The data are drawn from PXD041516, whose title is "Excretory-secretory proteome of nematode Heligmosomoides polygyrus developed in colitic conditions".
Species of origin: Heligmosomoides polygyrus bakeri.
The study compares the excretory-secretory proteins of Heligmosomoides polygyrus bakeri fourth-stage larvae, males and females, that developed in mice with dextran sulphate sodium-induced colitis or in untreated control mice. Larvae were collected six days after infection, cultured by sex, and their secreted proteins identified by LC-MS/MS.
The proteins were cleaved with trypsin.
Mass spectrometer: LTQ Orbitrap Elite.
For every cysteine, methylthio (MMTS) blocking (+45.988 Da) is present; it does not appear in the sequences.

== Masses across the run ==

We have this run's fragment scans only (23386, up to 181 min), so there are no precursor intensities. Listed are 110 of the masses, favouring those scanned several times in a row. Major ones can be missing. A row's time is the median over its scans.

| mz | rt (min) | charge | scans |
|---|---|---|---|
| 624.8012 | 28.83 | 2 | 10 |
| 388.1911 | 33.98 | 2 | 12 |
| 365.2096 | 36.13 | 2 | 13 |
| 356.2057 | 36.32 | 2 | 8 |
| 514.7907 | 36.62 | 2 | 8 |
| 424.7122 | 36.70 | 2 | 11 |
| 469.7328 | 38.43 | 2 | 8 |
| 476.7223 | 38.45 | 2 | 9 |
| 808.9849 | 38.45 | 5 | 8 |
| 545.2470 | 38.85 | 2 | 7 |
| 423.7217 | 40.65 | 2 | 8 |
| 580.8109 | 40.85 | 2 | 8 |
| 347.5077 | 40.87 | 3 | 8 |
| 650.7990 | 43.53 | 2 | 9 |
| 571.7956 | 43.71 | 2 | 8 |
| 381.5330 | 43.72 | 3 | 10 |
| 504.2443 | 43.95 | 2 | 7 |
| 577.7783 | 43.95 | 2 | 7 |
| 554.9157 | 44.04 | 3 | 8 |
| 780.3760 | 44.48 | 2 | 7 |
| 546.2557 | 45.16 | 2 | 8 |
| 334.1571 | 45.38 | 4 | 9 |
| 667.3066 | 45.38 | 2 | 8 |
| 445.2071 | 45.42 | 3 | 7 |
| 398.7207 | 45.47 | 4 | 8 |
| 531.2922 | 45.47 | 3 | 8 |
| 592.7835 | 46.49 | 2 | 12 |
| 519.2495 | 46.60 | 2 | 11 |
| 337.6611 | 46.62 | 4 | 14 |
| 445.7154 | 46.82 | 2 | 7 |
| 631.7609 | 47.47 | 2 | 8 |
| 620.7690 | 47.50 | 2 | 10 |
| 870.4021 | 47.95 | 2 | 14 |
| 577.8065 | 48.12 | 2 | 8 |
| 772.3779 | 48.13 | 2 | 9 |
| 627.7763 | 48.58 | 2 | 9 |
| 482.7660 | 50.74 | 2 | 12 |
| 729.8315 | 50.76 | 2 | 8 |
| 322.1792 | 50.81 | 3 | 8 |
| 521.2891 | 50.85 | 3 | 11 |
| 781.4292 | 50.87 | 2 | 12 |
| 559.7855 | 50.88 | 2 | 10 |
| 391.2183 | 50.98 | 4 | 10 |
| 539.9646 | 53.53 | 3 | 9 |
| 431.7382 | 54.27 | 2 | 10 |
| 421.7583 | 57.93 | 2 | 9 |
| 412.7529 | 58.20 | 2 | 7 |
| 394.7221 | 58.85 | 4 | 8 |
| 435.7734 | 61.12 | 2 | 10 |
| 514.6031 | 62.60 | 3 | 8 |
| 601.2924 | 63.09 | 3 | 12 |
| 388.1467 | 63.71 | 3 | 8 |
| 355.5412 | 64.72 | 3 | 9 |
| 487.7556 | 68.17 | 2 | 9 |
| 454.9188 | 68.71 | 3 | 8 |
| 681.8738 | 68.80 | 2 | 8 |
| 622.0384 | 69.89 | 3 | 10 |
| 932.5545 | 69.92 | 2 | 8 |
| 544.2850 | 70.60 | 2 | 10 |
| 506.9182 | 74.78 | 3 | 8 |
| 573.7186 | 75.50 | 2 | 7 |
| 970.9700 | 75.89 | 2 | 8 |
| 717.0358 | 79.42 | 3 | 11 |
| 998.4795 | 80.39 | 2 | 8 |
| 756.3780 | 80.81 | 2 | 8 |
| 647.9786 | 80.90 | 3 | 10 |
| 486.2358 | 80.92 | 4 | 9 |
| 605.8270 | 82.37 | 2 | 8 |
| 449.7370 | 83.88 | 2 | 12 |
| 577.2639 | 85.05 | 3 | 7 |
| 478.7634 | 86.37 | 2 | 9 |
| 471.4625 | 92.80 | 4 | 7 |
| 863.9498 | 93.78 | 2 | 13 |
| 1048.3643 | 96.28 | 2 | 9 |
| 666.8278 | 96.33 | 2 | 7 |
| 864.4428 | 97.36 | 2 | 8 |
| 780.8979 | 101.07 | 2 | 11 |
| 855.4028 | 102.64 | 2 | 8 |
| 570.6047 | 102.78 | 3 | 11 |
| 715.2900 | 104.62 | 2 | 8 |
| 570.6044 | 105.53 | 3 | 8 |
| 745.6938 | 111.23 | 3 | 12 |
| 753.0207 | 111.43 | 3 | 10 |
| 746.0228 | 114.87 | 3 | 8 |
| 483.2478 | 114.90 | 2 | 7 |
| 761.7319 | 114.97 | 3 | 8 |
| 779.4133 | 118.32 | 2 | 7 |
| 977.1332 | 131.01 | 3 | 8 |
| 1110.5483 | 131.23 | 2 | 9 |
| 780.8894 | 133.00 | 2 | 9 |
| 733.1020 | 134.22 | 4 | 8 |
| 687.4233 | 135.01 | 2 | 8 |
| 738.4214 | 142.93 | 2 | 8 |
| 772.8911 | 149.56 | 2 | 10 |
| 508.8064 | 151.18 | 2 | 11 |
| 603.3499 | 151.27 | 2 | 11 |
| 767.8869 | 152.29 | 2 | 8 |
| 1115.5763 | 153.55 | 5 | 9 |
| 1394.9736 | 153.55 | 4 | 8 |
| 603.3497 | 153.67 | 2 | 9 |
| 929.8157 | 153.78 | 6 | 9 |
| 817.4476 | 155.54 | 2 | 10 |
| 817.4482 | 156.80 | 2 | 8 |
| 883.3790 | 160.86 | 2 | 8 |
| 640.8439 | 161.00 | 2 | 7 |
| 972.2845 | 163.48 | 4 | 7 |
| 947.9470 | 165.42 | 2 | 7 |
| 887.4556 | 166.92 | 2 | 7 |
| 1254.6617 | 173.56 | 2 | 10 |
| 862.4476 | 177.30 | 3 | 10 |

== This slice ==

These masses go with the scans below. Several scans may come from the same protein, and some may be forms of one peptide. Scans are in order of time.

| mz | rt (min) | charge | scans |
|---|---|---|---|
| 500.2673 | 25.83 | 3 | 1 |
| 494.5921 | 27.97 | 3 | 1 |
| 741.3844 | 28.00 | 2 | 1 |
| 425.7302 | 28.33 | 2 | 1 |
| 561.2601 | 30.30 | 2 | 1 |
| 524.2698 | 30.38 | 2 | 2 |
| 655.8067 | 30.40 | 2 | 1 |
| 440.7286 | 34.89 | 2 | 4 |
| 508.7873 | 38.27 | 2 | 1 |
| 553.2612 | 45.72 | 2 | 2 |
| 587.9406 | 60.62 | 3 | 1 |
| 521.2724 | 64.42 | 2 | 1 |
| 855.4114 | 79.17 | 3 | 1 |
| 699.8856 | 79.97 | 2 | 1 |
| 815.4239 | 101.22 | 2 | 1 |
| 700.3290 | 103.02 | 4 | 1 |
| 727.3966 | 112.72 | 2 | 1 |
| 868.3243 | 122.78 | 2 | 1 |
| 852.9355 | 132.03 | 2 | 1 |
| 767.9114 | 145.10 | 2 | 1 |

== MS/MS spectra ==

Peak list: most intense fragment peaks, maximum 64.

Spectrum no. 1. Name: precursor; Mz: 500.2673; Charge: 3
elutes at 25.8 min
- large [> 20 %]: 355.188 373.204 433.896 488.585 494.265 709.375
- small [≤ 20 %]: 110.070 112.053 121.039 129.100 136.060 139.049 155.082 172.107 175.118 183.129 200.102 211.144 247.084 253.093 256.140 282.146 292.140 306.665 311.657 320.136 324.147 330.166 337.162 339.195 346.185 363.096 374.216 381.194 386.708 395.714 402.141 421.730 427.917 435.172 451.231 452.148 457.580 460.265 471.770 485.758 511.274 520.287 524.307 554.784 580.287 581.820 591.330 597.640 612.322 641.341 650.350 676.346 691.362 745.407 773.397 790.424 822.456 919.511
ID: QAHDKPLPTHQAR (99%)
Peaks accounted for: 494.265 = p-H2O+++, 709.375 = y6, 355.188 = y6++, 511.274 = y4, 612.322 = y5, 650.350 = y11++, 386.708 = b7-H2O++, 256.140 = y4++, 919.511 = y8, 374.216 = y3, 524.307 = y9++, 110.070 = H immonium, 773.397 = b7-NH3, 253.093 = int HD, 457.580 = y12+++, 581.820 = y10++, 330.166 = b6-H2O++, 320.136 = b3-NH3, 172.107 = a2, 691.362 = y6-H2O, 790.424 = b7, 175.118 = y1, 346.185 = y6-H2O++, 395.714 = b7++, 211.144 = int PL, 337.162 = b3, 822.456 = y7, 200.102 = b2, 554.784 = b10-NH3++, 580.287 = b5, 641.341 = y11-H2O++, 485.758 = b9-H2O++, 306.665 = y5++

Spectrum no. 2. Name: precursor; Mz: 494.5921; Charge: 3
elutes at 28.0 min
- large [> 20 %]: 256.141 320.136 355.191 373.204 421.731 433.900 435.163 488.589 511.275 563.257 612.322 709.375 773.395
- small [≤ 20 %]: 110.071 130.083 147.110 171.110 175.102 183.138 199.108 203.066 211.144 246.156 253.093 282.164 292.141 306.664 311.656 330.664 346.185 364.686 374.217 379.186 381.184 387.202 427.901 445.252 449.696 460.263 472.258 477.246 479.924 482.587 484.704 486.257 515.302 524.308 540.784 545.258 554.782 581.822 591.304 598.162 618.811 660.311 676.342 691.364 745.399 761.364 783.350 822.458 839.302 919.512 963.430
Compared with scan 1, this peptide measures about 17.03 Da lighter. Recurring here: scan 1's y5, y5++, y6, y6++, y7, y8, y9++ and y10++. Shifted by that mass, divided by the ion's charge: that scan's b3 to 320.136, b5 to 563.257, b7 to 773.395, b7++ to 387.202.
ID: [Gln->pyro-Glu]-QAHDKPLPTHQAR (99%)
Peaks accounted for: 488.589 = p-H2O+++, 355.191 = y6++, 709.375 = y6, 511.275 = y4, 612.322 = y5, 433.900 = y11+++, 435.163 = b4, 256.141 = y4++, 773.395 = b7, 320.136 = b3, 563.257 = b5, 387.202 = b7++, 374.217 = y3, 460.263 = y8++, 524.308 = y9++, 110.071 = H immonium, 581.822 = y10++, 292.141 = a3, 554.782 = b10++, 660.311 = b6, 346.185 = y6-H2O++, 691.364 = y6-H2O, 246.156 = y2, 919.512 = y8, 306.664 = y5++, 211.144 = int PL, 486.257 = b9++, 477.246 = b9-H2O++, 745.399 = a7, 822.458 = y7, 253.093 = int HD, 515.302 = y9-H2O++, 618.811 = b11++, 199.108 = int PT

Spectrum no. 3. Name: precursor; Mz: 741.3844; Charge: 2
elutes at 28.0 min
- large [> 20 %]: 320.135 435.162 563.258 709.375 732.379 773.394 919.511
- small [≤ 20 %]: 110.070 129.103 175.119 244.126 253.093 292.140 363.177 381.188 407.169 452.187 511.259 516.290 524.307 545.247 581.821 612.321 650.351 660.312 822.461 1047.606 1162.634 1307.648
The same neutral mass as scan 2, in a different charge state and at about the same time. Recurring here: that scan's b6, b7, y5, y6, y7, y8, y9++ and y10++.
ID: [Gln->pyro-Glu]-QAHDKPLPTHQAR (99%)
Peaks accounted for: 919.511 = y8, 563.258 = b5, 435.162 = b4, 709.375 = y6, 732.379 = p-H2O++, 320.135 = b3, 773.394 = b7, 1047.606 = y9, 524.307 = y9++, 650.351 = y11++, 175.119 = y1, 292.140 = a3, 545.247 = b5-H2O, 1162.634 = y10, 381.188 = int HDK, 253.093 = int HD, 822.461 = y7, 110.070 = H immonium, 581.821 = y10++, 660.312 = b6, 407.169 = a4, 1307.648 = b12, 612.321 = y5

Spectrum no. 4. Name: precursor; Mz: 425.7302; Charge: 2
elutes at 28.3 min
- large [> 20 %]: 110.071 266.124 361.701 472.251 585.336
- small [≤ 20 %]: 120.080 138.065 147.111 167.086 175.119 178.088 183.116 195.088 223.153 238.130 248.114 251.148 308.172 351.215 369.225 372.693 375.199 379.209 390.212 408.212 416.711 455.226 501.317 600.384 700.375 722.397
ID: AGHLPAER (99%)
Peaks accounted for: 472.251 = y4, 266.124 = b3, 585.336 = y5, 361.701 = y6++, 110.071 = H immonium, 251.148 = int HL, 379.209 = b4, 390.212 = y7++, 175.119 = y1, 351.215 = a4, 195.088 = int GH, 248.114 = b3-H2O, 455.226 = y4-NH3, 238.130 = a3, 308.172 = int GHL, 375.199 = y3, 722.397 = y6

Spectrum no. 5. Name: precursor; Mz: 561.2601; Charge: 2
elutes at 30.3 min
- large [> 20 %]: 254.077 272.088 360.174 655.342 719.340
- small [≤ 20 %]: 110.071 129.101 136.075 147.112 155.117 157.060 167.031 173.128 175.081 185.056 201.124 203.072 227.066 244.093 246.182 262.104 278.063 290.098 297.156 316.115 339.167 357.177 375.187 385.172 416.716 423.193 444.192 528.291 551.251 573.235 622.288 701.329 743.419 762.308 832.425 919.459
ID: DSSLPAQM[Oxidation]EK (99%)
Peaks accounted for: 719.340 = y6, 272.088 = b3-H2O, 360.174 = y6++, 655.342 = y6-CH4SO, 290.098 = b3, 385.172 = b4-H2O, 622.288 = y5, 173.128 = int SL-CO, 423.193 = y3, 832.425 = y7, 919.459 = y8, 185.056 = b2-H2O, 551.251 = y4, 573.235 = int PAQM[Oxidation]E, 147.112 = y1, 416.716 = y7++, 701.329 = y6-H2O, 444.192 = int PAQM[Oxidation], 201.124 = int SL, 297.156 = int PAQ, 262.104 = a3

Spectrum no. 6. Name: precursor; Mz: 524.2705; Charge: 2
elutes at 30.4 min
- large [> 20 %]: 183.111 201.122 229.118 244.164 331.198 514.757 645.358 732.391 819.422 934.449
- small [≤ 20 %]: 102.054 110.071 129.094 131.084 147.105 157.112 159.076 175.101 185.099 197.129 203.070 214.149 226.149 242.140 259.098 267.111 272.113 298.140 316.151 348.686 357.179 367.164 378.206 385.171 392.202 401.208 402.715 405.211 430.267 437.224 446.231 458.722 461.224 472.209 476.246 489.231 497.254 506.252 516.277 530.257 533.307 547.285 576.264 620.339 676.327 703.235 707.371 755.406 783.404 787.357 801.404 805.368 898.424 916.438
ID: LDSSTNVSPK (99%)
Peaks accounted for: 819.422 = y8, 934.449 = y9, 229.118 = b2, 201.122 = a2, 331.198 = y3, 244.164 = y2, 732.391 = y7, 645.358 = y6, 916.438 = y9-H2O, 316.151 = b3, 801.404 = y8-H2O, 430.267 = y4, 298.140 = b3-H2O, 385.171 = b4-H2O, 458.722 = y9-H2O++, 401.208 = y8-H2O++

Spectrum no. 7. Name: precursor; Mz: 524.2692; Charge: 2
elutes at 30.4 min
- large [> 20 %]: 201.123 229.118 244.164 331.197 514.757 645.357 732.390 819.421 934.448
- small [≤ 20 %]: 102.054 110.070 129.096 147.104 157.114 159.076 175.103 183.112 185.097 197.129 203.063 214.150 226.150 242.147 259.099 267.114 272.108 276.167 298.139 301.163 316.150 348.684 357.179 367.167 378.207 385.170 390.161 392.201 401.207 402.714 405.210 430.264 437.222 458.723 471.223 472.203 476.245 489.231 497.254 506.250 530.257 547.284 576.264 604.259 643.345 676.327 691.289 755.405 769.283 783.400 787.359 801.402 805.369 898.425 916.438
The same precursor as scan 6 and at about the same time. Recurring here: scan 6's b3, y2, y3, y4, y6, y7, y8 and y9.
ID: LDSSTNVSPK (99%)
Peaks accounted for: 819.421 = y8, 934.448 = y9, 229.118 = b2, 201.123 = a2, 331.197 = y3, 244.164 = y2, 732.390 = y7, 645.357 = y6, 916.438 = y9-H2O, 430.264 = y4, 801.402 = y8-H2O, 316.150 = b3, 458.723 = y9-H2O++, 298.139 = b3-H2O, 385.170 = b4-H2O, 390.161 = int SSTN, 401.207 = y8-H2O++

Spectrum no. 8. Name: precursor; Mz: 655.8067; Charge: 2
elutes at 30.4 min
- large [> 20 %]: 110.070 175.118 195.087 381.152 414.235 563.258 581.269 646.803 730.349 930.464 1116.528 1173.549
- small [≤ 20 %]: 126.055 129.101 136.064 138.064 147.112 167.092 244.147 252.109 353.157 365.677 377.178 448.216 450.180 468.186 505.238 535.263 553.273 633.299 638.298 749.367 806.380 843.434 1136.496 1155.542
ID: HGGESLPQGASDR (99%)
Peaks accounted for: 730.349 = y7, 646.803 = p-H2O++, 1173.549 = y12, 110.070 = H immonium, 195.087 = b2, 1116.528 = y11, 581.269 = b6, 930.464 = y9, 381.152 = b4, 563.258 = b6-H2O, 175.118 = y1, 468.186 = b5, 843.434 = y8, 553.273 = a6, 252.109 = b3, 1136.496 = b12, 505.238 = y5, 167.092 = a2, 806.380 = b8, 633.299 = y6, 377.178 = y3, 353.157 = a4, 1155.542 = y12-H2O, 448.216 = y4, 365.677 = y7++

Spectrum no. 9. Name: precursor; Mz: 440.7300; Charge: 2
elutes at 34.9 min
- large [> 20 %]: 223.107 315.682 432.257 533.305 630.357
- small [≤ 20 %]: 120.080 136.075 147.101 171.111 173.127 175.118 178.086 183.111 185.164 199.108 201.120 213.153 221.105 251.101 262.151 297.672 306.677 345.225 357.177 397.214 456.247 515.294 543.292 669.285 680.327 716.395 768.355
ID: SYPTSAVR (99%)
Peaks accounted for: 315.682 = y6++, 223.107 = a2, 630.357 = y6, 533.305 = y5, 432.257 = y4, 136.075 = Y immonium, 251.101 = b2, 171.111 = int AV, 199.108 = int PT, 175.118 = y1, 306.677 = y6-H2O++, 345.225 = y3, 357.177 = int PTSA, 515.294 = y5-H2O, 397.214 = y7++, 456.247 = int PTSAV

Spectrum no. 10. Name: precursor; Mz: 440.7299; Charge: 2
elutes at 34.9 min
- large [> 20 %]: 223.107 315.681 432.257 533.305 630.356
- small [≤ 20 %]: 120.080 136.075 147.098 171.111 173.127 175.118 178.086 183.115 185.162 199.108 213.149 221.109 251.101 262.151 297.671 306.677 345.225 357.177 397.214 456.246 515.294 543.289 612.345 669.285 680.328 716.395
Same precursor as scan 9 and at about the same time. Recurring here: scan 9's b2, y1, y3, y4, y5, y6, y6++ and y7++.
ID: SYPTSAVR (99%)
Peaks accounted for: 315.681 = y6++, 223.107 = a2, 630.356 = y6, 533.305 = y5, 432.257 = y4, 136.075 = Y immonium, 251.101 = b2, 199.108 = int PT, 171.111 = int AV, 612.345 = y6-H2O, 175.118 = y1, 306.677 = y6-H2O++, 345.225 = y3, 357.177 = int PTSA, 515.294 = y5-H2O, 397.214 = y7++, 456.246 = int PTSAV

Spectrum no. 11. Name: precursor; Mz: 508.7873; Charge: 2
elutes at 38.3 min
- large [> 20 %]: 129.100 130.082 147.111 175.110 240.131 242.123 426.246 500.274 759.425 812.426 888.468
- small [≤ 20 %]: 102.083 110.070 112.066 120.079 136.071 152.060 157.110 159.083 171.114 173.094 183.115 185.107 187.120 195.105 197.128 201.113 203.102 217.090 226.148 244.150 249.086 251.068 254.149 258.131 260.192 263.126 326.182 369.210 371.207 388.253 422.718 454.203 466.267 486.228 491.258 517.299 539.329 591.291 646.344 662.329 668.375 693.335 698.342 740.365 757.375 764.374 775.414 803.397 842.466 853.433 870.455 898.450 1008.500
ID: KEELEQLK (80%)
Peaks accounted for: 500.274 = b4, 888.468 = y7, 759.425 = y6, 147.111 = y1, 242.123 = b4-NH3++, 240.131 = b2-H2O, 260.192 = y2, 870.455 = b7, 757.375 = b6, 517.299 = y4, 371.207 = y6-H2O++, 388.253 = y3, 853.433 = b7-NH3, 842.466 = a7

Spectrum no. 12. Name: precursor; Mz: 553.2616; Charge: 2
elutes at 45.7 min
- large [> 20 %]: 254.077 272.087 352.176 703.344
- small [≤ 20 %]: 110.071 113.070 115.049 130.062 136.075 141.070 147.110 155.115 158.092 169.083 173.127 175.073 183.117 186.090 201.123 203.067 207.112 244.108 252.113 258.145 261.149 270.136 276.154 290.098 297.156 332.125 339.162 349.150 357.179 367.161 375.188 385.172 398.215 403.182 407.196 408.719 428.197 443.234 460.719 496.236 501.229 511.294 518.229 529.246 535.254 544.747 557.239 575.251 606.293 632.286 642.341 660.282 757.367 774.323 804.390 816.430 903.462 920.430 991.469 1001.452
Compared with scan 5, the neutral mass is about 16.00 Da lighter. The peaks in common include that scan's b3. Moved by the same mass, divided by the ion's charge: that scan's y3 to 407.196, y4 to 535.254, y5 to 606.293, y6 to 703.344, y6++ to 352.176.
ID: DSSLPAQMEK (99%)
Peaks accounted for: 703.344 = y6, 272.087 = b3-H2O, 352.176 = y6++, 290.098 = b3, 175.073 = a2, 903.462 = y8, 297.156 = int PAQ, 203.067 = b2, 385.172 = b4-H2O, 816.430 = y7, 557.239 = int PAQME, 173.127 = int SL-CO, 606.293 = y5, 407.196 = y3, 535.254 = y4, 428.197 = int PAQM, 375.188 = a4, 408.719 = y7++, 544.747 = p-NH3++, 518.229 = y4-NH3, 276.154 = y2, 201.123 = int SL, 403.182 = b4, 443.234 = y8-H2O++, 258.145 = y2-H2O

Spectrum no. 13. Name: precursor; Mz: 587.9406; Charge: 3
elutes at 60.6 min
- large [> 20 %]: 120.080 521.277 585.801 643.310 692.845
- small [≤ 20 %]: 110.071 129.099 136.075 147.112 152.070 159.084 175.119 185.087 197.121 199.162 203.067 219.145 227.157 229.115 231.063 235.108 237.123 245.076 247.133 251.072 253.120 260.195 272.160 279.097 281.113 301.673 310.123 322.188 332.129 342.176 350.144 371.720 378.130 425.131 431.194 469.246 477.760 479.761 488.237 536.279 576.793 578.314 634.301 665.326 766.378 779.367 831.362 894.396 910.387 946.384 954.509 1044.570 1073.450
ID: DDFVDESPDVASRPGR (99%)
Peaks accounted for: 643.310 = y12++, 585.801 = y11++, 692.845 = y13++, 120.080 = F immonium, 521.277 = y10++, 378.130 = b3, 477.760 = y9++, 231.063 = b2, 766.378 = y14++, 371.720 = y7++, 634.301 = y12-H2O++, 576.793 = y11-H2O++, 175.119 = y1, 203.067 = a2, 322.188 = y6++, 954.509 = y9, 469.246 = y9-NH3++, 245.076 = int DE

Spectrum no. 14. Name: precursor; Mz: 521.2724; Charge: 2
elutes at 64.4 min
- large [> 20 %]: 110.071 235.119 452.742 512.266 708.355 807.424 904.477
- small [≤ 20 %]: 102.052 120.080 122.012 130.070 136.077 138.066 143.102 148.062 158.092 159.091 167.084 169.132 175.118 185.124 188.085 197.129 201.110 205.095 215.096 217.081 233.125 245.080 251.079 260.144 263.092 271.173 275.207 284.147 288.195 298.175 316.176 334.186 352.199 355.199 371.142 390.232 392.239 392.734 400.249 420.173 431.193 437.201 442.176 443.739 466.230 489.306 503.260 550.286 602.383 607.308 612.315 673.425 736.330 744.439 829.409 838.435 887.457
ID: HPVTGICLR (99%)
Peaks accounted for: 512.266 = p-H2O++, 110.071 = H immonium, 904.477 = y8, 708.355 = y6, 235.119 = b2, 807.424 = y7, 452.742 = y8++, 169.132 = int PV-CO, 197.129 = int PV, 316.176 = b3-H2O, 175.118 = y1, 607.308 = y5, 443.739 = y8-H2O++, 334.186 = b3, 298.175 = int PVT, 437.201 = y3, 158.092 = y1-NH3, 887.457 = y8-NH3, 420.173 = y3-NH3, 736.330 = b7-H2O, 355.199 = int PVTG, 550.286 = y4

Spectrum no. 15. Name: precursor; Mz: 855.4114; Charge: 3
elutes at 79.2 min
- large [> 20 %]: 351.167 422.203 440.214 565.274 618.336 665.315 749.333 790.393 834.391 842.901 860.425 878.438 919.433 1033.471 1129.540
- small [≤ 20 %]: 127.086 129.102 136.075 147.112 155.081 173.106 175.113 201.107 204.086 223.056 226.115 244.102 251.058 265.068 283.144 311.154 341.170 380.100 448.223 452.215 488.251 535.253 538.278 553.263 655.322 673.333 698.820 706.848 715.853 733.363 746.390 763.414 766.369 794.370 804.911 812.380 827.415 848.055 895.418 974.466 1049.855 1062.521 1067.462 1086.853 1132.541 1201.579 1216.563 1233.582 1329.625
ID: QPAAAPQVDPPEQTVNEGDPAQFR via the M+2 peak (99%)
Peaks accounted for: 842.901 = y15++, 618.336 = y5, 1033.471 = y9, 878.438 = b9, 790.393 = y7, 440.214 = int PQVD, 860.425 = b9-H2O, 351.167 = b4-NH3, 834.391 = y15-NH3++, 422.203 = b5-NH3, 919.433 = y8, 1132.541 = y10, 452.215 = int PPEQ, 1233.582 = y11, 763.414 = b8, 1329.625 = b13, 226.115 = b2, 553.263 = int PPEQT, 1201.579 = b12, 1062.521 = y19++, 746.390 = b8-NH3, 1216.563 = y11-NH3, 794.370 = y14++, 733.363 = y6

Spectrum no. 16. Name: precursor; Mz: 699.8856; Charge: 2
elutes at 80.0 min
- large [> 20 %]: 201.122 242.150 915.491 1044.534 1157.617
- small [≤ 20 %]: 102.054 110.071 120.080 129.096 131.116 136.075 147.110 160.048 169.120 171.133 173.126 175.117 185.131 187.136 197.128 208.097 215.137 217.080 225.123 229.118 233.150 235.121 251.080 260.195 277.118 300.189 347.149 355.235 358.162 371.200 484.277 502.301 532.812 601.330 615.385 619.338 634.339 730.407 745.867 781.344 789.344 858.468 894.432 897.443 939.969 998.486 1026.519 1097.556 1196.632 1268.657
ID: IQIEGGADINQLK (99%)
Peaks accounted for: 242.150 = b2, 1157.617 = y11, 1044.534 = y10, 915.491 = y9, 201.122 = int DI-CO, 225.123 = b2-NH3, 355.235 = b3, 634.339 = y12-H2O++, 229.118 = int DI, 502.301 = y4, 858.468 = y8, 615.385 = y5, 1026.519 = y10-H2O, 730.407 = y6, 1268.657 = y12-NH3, 260.195 = y2, 484.277 = b4, 102.054 = E immonium

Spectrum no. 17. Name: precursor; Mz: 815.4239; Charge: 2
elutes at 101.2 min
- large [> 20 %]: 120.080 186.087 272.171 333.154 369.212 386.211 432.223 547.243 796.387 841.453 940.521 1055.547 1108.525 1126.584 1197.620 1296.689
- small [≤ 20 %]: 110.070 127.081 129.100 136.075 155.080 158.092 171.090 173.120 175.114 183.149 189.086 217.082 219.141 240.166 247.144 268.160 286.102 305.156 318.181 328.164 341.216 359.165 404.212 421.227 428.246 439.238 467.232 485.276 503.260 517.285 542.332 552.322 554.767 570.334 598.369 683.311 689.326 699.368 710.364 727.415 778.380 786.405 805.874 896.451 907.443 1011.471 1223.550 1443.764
ID: NAFVAADVNEIVNPR via the M+1 peak (99%)
Peaks accounted for: 333.154 = b3, 1197.620 = y11, 1126.584 = y10, 120.080 = F immonium, 1296.689 = y12, 1055.547 = y9, 186.087 = b2, 841.453 = y7, 272.171 = y2, 432.223 = b4, 386.211 = y3, 940.521 = y8, 158.092 = a2, 485.276 = y4, 305.156 = a3, 503.260 = b5, 318.181 = int AFV, 598.369 = y5, 247.144 = int FV, 1443.764 = y13, 727.415 = y6, 689.326 = b7, 421.227 = y7++

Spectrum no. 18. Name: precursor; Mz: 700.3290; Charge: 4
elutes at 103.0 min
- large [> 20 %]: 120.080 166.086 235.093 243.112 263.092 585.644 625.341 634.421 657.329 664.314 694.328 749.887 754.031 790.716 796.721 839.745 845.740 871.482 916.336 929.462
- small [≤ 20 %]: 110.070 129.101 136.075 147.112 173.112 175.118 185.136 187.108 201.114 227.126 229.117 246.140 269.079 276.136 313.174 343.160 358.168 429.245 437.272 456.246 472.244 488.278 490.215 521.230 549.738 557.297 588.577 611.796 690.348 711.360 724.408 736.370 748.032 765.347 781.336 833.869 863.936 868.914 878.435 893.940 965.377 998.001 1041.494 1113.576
ID: CLFQGAHHASIDSAAENQFVHELAR via the M+1 peak (99%)
Peaks accounted for: 845.740 = y23+++, 235.093 = a2, 120.080 = F immonium, 754.031 = y21+++, 263.092 = b2, 929.462 = y17++, 796.721 = y22+++, 625.341 = y5, 657.329 = y11++, 871.482 = y7, 229.117 = int ID, 724.408 = y6, 998.001 = y18++, 893.940 = y16++, 736.370 = y13++, 711.360 = y19+++, 488.278 = y4, 557.297 = y9++, 110.070 = H immonium, 833.869 = b16-H2O++, 276.136 = int FQ, 175.118 = y1, 1113.576 = y9, 313.174 = y5++, 549.738 = b10++

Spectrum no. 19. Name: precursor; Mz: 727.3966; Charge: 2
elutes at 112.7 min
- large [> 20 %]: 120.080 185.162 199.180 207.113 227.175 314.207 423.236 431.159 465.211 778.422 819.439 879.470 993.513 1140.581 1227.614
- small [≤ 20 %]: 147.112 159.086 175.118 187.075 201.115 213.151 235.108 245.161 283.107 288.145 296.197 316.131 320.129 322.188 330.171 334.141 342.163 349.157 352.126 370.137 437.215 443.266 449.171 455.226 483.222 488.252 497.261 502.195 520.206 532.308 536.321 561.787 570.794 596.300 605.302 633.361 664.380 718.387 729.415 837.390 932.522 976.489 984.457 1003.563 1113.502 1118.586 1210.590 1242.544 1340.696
ID: LLSFNTNQLTFR (99%)
Peaks accounted for: 199.180 = a2, 1227.614 = y10, 227.175 = b2, 993.513 = y8, 879.470 = y7, 120.080 = F immonium, 207.113 = int SF-CO, 1140.581 = y9, 423.236 = y3, 314.207 = b3, 778.422 = y6, 296.197 = b3-H2O, 536.321 = y4, 322.188 = y2, 235.108 = int SF, 605.302 = y10-H2O++, 175.118 = y1, 664.380 = y5, 1210.590 = y10-NH3, 488.252 = y8-H2O++, 976.489 = y8-NH3, 561.787 = y9-H2O++, 718.387 = p-H2O++, 570.794 = y9++, 1340.696 = y11, 497.261 = y8++, 443.266 = b4-H2O
Probably co-isolated: EGFDAIWTNASLK, 2+, precursor 726.36. Ions: 147.112 = y1, 334.141 = b3, 449.171 = b4, 520.206 = b5, 532.308 = y5, 633.361 = y6, 819.439 = y7, 932.522 = y8, 1003.563 = y9, 1118.586 = y10

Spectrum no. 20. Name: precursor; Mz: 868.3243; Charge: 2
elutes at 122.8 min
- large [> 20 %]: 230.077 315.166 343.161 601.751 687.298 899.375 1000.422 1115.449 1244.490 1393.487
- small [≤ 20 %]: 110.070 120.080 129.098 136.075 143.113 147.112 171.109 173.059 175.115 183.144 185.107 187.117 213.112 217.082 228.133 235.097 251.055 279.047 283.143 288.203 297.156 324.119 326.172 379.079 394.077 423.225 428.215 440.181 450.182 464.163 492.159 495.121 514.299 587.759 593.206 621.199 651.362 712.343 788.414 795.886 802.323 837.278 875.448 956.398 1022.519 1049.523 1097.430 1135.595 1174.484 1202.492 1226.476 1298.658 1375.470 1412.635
ID: DGGICEDTPDSYLCR (99%)
Peaks accounted for: 1393.487 = y11, 899.375 = y7, 230.077 = b3, 315.166 = a4, 1115.449 = y9, 1000.422 = y8, 1244.490 = y10, 343.161 = b4, 687.298 = y5, 324.119 = y2, 1375.470 = y11-H2O, 279.047 = int CE, 495.121 = int CEDT, 1226.476 = y10-H2O, 492.159 = b5, 1097.430 = y9-H2O, 837.278 = b8, 802.323 = y6, 621.199 = b6, 593.206 = a6, 136.075 = Y immonium, 464.163 = a5, 228.133 = int GGI, 217.082 = int DT

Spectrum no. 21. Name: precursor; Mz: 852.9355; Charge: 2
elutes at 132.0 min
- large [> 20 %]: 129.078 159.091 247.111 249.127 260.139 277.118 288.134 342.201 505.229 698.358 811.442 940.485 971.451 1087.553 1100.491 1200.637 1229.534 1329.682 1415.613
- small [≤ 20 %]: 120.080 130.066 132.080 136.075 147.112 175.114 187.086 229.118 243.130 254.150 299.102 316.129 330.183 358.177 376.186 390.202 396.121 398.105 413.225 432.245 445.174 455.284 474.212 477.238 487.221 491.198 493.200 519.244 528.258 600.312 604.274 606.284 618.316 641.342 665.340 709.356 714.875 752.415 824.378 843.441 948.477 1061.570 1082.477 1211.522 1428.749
ID: EFVELFEIGLDHTR (99%)
Peaks accounted for: 1087.553 = y9, 698.358 = y6, 277.118 = b2, 342.201 = int VEL, 940.485 = y8, 1329.682 = y11, 811.442 = y7, 1200.637 = y10, 505.229 = b4, 376.186 = b3, 413.225 = y3, 358.177 = b3-H2O, 120.080 = F immonium, 618.316 = b5, 487.221 = b4-H2O, 1428.749 = y12, 665.340 = y11++, 714.875 = y12++, 641.342 = y5, 519.244 = int ELFE, 390.202 = int ELF, 477.238 = a4

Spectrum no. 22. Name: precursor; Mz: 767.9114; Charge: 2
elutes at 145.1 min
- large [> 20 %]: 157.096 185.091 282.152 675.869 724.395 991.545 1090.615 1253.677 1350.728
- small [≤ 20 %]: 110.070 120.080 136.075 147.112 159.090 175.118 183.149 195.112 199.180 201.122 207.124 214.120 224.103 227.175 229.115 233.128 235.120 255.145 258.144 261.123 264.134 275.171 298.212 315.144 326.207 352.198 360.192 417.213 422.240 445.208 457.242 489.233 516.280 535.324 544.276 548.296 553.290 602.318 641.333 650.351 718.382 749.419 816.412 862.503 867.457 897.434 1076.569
ID: SPPYVEIVDLFQK (99%)
Peaks accounted for: 157.096 = a2, 1350.728 = y11, 724.395 = y12++, 185.091 = b2, 991.545 = y8, 1090.615 = y9, 675.869 = y11++, 1253.677 = y10, 862.503 = y7, 749.419 = y6, 261.123 = int PY, 120.080 = F immonium, 650.351 = y5, 445.208 = b4, 544.276 = b5, 535.324 = y4, 233.128 = int PY-CO, 147.112 = y1, 422.240 = y3, 275.171 = y2, 489.233 = int PYVE, 417.213 = a4, 264.134 = b3-H2O, 602.318 = int PYVEI, 258.144 = y2-NH3, 516.280 = a5, 360.192 = int PYV, 457.242 = int PPYV, 867.457 = b8-H2O, 136.075 = Y immonium, 195.112 = int PP

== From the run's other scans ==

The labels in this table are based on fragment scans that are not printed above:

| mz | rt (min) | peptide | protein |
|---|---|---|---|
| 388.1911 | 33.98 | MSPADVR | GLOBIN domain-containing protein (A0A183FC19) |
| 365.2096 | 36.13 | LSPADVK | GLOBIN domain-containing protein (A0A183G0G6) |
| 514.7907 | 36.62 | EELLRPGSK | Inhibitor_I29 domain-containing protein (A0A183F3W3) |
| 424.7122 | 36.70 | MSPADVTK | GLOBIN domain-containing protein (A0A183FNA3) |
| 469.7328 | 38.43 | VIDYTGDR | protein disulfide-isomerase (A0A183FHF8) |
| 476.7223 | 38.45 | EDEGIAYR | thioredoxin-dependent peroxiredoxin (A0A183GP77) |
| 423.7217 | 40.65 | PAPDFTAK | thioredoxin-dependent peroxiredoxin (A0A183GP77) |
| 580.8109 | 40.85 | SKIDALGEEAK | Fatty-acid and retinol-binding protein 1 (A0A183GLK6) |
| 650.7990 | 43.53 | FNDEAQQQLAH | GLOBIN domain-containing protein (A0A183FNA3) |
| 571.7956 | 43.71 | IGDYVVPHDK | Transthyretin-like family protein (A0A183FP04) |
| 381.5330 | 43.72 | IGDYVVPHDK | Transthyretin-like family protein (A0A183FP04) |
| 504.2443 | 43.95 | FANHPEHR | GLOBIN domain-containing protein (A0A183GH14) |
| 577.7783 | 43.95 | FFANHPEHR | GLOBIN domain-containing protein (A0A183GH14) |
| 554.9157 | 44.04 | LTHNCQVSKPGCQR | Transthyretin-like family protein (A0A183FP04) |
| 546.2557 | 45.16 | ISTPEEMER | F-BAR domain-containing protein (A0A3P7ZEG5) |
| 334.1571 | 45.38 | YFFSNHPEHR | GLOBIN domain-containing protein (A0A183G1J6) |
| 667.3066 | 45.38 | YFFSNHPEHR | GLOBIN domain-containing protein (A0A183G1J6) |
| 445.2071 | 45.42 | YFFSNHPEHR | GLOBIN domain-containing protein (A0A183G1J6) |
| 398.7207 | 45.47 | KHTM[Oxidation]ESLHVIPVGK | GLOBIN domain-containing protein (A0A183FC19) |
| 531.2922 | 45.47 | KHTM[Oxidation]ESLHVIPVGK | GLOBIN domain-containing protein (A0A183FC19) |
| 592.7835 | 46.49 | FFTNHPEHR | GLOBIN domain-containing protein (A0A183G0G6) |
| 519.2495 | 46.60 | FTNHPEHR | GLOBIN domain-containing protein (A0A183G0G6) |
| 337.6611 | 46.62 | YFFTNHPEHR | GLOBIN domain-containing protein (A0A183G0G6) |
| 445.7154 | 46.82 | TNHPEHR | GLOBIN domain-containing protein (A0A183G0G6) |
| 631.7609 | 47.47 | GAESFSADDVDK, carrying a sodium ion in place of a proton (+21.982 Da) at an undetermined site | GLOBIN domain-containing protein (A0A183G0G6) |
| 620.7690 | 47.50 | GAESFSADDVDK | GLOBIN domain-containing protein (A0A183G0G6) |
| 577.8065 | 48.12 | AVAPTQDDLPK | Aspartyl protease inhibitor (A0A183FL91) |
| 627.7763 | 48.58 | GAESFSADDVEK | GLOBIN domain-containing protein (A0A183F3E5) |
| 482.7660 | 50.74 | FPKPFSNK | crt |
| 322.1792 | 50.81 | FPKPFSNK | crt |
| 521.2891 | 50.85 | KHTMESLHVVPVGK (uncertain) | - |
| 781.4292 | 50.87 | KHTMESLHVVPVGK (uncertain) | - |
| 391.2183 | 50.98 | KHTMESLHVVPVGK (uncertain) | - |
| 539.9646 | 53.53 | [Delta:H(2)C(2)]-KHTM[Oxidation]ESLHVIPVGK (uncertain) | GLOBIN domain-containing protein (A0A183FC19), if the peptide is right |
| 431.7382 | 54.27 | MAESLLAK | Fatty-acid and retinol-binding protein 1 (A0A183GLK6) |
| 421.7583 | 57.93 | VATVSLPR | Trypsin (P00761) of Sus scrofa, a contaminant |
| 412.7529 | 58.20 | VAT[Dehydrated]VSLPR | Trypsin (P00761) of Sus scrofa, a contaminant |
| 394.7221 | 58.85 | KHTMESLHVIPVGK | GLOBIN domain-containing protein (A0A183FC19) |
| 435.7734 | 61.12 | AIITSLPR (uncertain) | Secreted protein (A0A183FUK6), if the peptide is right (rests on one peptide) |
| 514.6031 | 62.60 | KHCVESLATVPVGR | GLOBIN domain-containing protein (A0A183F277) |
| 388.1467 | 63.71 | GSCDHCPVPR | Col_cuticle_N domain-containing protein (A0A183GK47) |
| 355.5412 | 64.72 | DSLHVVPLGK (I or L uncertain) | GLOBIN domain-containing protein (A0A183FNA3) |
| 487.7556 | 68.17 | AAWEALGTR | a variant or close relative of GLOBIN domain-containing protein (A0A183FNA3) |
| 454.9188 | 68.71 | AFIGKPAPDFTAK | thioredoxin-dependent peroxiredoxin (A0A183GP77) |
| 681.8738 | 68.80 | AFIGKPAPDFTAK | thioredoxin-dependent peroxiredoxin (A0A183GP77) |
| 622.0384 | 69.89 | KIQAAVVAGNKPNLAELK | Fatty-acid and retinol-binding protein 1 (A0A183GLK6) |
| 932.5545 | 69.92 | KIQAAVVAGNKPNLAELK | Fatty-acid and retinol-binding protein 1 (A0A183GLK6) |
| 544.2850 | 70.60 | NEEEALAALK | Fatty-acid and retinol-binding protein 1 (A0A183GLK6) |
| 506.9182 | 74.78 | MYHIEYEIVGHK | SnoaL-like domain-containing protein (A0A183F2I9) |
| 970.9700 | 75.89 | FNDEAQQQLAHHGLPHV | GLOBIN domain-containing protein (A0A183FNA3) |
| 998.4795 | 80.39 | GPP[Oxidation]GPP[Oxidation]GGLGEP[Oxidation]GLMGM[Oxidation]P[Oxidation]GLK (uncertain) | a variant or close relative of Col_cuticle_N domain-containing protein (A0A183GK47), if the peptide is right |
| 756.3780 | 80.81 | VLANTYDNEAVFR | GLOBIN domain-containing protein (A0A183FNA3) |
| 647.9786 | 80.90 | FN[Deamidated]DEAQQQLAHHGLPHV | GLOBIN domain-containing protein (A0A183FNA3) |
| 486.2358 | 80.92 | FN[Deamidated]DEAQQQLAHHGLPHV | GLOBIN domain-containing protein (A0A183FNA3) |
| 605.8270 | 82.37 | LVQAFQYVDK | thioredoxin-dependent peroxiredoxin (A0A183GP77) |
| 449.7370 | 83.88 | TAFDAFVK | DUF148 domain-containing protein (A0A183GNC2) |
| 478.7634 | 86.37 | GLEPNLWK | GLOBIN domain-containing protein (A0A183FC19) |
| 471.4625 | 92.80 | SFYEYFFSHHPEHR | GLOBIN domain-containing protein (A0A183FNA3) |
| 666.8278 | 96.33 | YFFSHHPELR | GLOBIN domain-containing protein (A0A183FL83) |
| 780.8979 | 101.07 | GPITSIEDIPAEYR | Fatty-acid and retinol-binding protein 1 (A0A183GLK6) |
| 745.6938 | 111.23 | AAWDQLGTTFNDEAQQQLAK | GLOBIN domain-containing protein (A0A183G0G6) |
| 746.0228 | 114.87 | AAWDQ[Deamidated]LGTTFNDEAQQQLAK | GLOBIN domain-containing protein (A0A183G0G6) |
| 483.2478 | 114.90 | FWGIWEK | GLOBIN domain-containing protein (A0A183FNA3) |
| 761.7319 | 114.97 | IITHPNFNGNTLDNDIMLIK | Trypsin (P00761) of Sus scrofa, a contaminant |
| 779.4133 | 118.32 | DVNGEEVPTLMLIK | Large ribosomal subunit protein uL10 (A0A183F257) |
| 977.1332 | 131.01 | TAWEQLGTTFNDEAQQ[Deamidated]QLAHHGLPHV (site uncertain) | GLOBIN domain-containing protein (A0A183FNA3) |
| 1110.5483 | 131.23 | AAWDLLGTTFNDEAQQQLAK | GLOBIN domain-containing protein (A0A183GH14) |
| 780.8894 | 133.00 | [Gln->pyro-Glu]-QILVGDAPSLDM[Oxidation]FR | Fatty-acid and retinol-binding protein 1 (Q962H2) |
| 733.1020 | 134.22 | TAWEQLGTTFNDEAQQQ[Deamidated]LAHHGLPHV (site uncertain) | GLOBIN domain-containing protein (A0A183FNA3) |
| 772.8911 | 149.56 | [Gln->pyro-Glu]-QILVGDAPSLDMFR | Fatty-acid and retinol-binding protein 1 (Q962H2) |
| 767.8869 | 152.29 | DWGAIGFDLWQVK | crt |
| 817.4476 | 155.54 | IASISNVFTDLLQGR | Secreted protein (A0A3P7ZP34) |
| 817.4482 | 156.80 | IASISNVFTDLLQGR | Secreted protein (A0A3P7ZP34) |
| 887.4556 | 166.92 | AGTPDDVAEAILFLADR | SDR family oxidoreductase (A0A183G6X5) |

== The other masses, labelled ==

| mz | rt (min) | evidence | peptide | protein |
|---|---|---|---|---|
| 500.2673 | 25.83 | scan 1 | QAHDKPLPTHQAR | Death-associated protein 1 (A0A183G7W1) |
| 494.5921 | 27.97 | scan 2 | [Gln->pyro-Glu]-QAHDKPLPTHQAR | Death-associated protein 1 (A0A183G7W1) |
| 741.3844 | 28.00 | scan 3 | [Gln->pyro-Glu]-QAHDKPLPTHQAR | Death-associated protein 1 (A0A183G7W1) |
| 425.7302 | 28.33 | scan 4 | AGHLPAER | Death-associated protein 1 (A0A183G7W1) |
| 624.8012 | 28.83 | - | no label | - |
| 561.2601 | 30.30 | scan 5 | DSSLPAQM[Oxidation]EK | Death-associated protein 1 (A0A183G7W1) |
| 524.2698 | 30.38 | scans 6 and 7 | LDSSTNVSPK | DOMON domain-containing protein (A0A183FZU8) |
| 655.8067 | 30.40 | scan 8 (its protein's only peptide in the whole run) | HGGESLPQGASDR | Basement membrane proteoglycan (A0A3P8AVJ8) (rests on one peptide) |
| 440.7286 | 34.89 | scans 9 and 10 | SYPTSAVR | Death-associated protein 1 (A0A183G7W1) |
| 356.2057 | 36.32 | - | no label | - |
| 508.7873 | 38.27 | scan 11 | KEELEQLK (uncertain) | LIM zinc-binding domain-containing protein (A0A3P8C6V2), if the peptide is right |
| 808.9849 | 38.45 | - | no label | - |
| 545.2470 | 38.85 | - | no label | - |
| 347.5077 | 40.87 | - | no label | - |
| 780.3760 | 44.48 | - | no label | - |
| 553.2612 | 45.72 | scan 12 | DSSLPAQMEK | Death-associated protein 1 (A0A183G7W1) |
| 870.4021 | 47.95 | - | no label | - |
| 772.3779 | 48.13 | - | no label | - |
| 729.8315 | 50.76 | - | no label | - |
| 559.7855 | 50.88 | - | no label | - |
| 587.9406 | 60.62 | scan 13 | DDFVDESPDVASRPGR | VWFA domain-containing protein (A0A3P8AHZ4) |
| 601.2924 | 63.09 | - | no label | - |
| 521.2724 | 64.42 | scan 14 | HPVTGICLR | VWFA domain-containing protein (A0A3P8AHZ4) |
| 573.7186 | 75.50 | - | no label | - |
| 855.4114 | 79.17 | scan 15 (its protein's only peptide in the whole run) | QPAAAPQVDPPEQTVNEGDPAQFR via the M+2 peak | Basement membrane proteoglycan (A0A3P8AVJ8) (rests on one peptide) |
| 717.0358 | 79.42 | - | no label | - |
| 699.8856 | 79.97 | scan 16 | IQIEGGADINQLK | LIM zinc-binding domain-containing protein (A0A3P8C6V2) |
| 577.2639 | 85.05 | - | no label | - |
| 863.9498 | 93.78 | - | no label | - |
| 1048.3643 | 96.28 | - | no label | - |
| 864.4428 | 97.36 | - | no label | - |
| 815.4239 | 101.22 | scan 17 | NAFVAADVNEIVNPR via the M+1 peak | VWFA domain-containing protein (A0A3P8AHZ4) |
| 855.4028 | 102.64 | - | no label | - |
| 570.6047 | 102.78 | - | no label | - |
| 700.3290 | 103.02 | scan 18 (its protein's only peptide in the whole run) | CLFQGAHHASIDSAAENQFVHELAR via the M+1 peak | C-type lectin domain-containing protein (A0A183GAB0) (rests on one peptide) |
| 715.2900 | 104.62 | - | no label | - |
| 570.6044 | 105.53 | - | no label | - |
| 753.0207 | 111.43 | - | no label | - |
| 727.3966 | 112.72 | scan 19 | LLSFNTNQLTFR | DOMON domain-containing protein (A0A183FZU8) |
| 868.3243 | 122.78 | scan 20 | DGGICEDTPDSYLCR | VWFA domain-containing protein (A0A3P8AHZ4) |
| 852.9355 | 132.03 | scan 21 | EFVELFEIGLDHTR | VWFA domain-containing protein (A0A3P8AHZ4) |
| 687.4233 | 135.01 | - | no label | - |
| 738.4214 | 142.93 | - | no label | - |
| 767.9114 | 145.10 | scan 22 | SPPYVEIVDLFQK | VWFA domain-containing protein (A0A3P8AHZ4) |
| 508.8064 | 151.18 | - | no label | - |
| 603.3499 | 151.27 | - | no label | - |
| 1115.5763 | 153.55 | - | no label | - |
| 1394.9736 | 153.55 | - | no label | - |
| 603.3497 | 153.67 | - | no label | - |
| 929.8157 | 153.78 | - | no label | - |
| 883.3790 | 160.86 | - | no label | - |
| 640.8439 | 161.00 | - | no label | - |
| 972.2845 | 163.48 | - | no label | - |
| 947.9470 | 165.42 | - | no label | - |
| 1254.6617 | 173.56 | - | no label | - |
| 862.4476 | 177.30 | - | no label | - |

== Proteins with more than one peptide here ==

- Scans 1, 2, 3, 4, 5, 9, 10 and 12: 4 peptides of Death-associated protein 1 (HPBE_LOCUS17903, A0A183G7W1). These scans cover residues 11-18 and 54-84 of its 103 residues.
- Scans 6, 7 and 19: 2 peptides of DOMON domain-containing protein (HPBE_LOCUS14315, A0A183FZU8). These scans cover residues 88-109 of its 167 residues.
- Scans 8 and 15: 2 peptides of Basement membrane proteoglycan (HPBE_LOCUS6495, A0A3P8AVJ8). These scans cover residues 363-386 and 402-414 of its 571 residues.
- Scans 13, 14, 17, 20, 21 and 22: 6 peptides of VWFA domain-containing protein (HPBE_LOCUS5306, A0A3P8AHZ4). These scans cover residues 215-228, 582-590, 857-871, 974-989, 1927-1939 and 2159-2173 of its 2640 residues.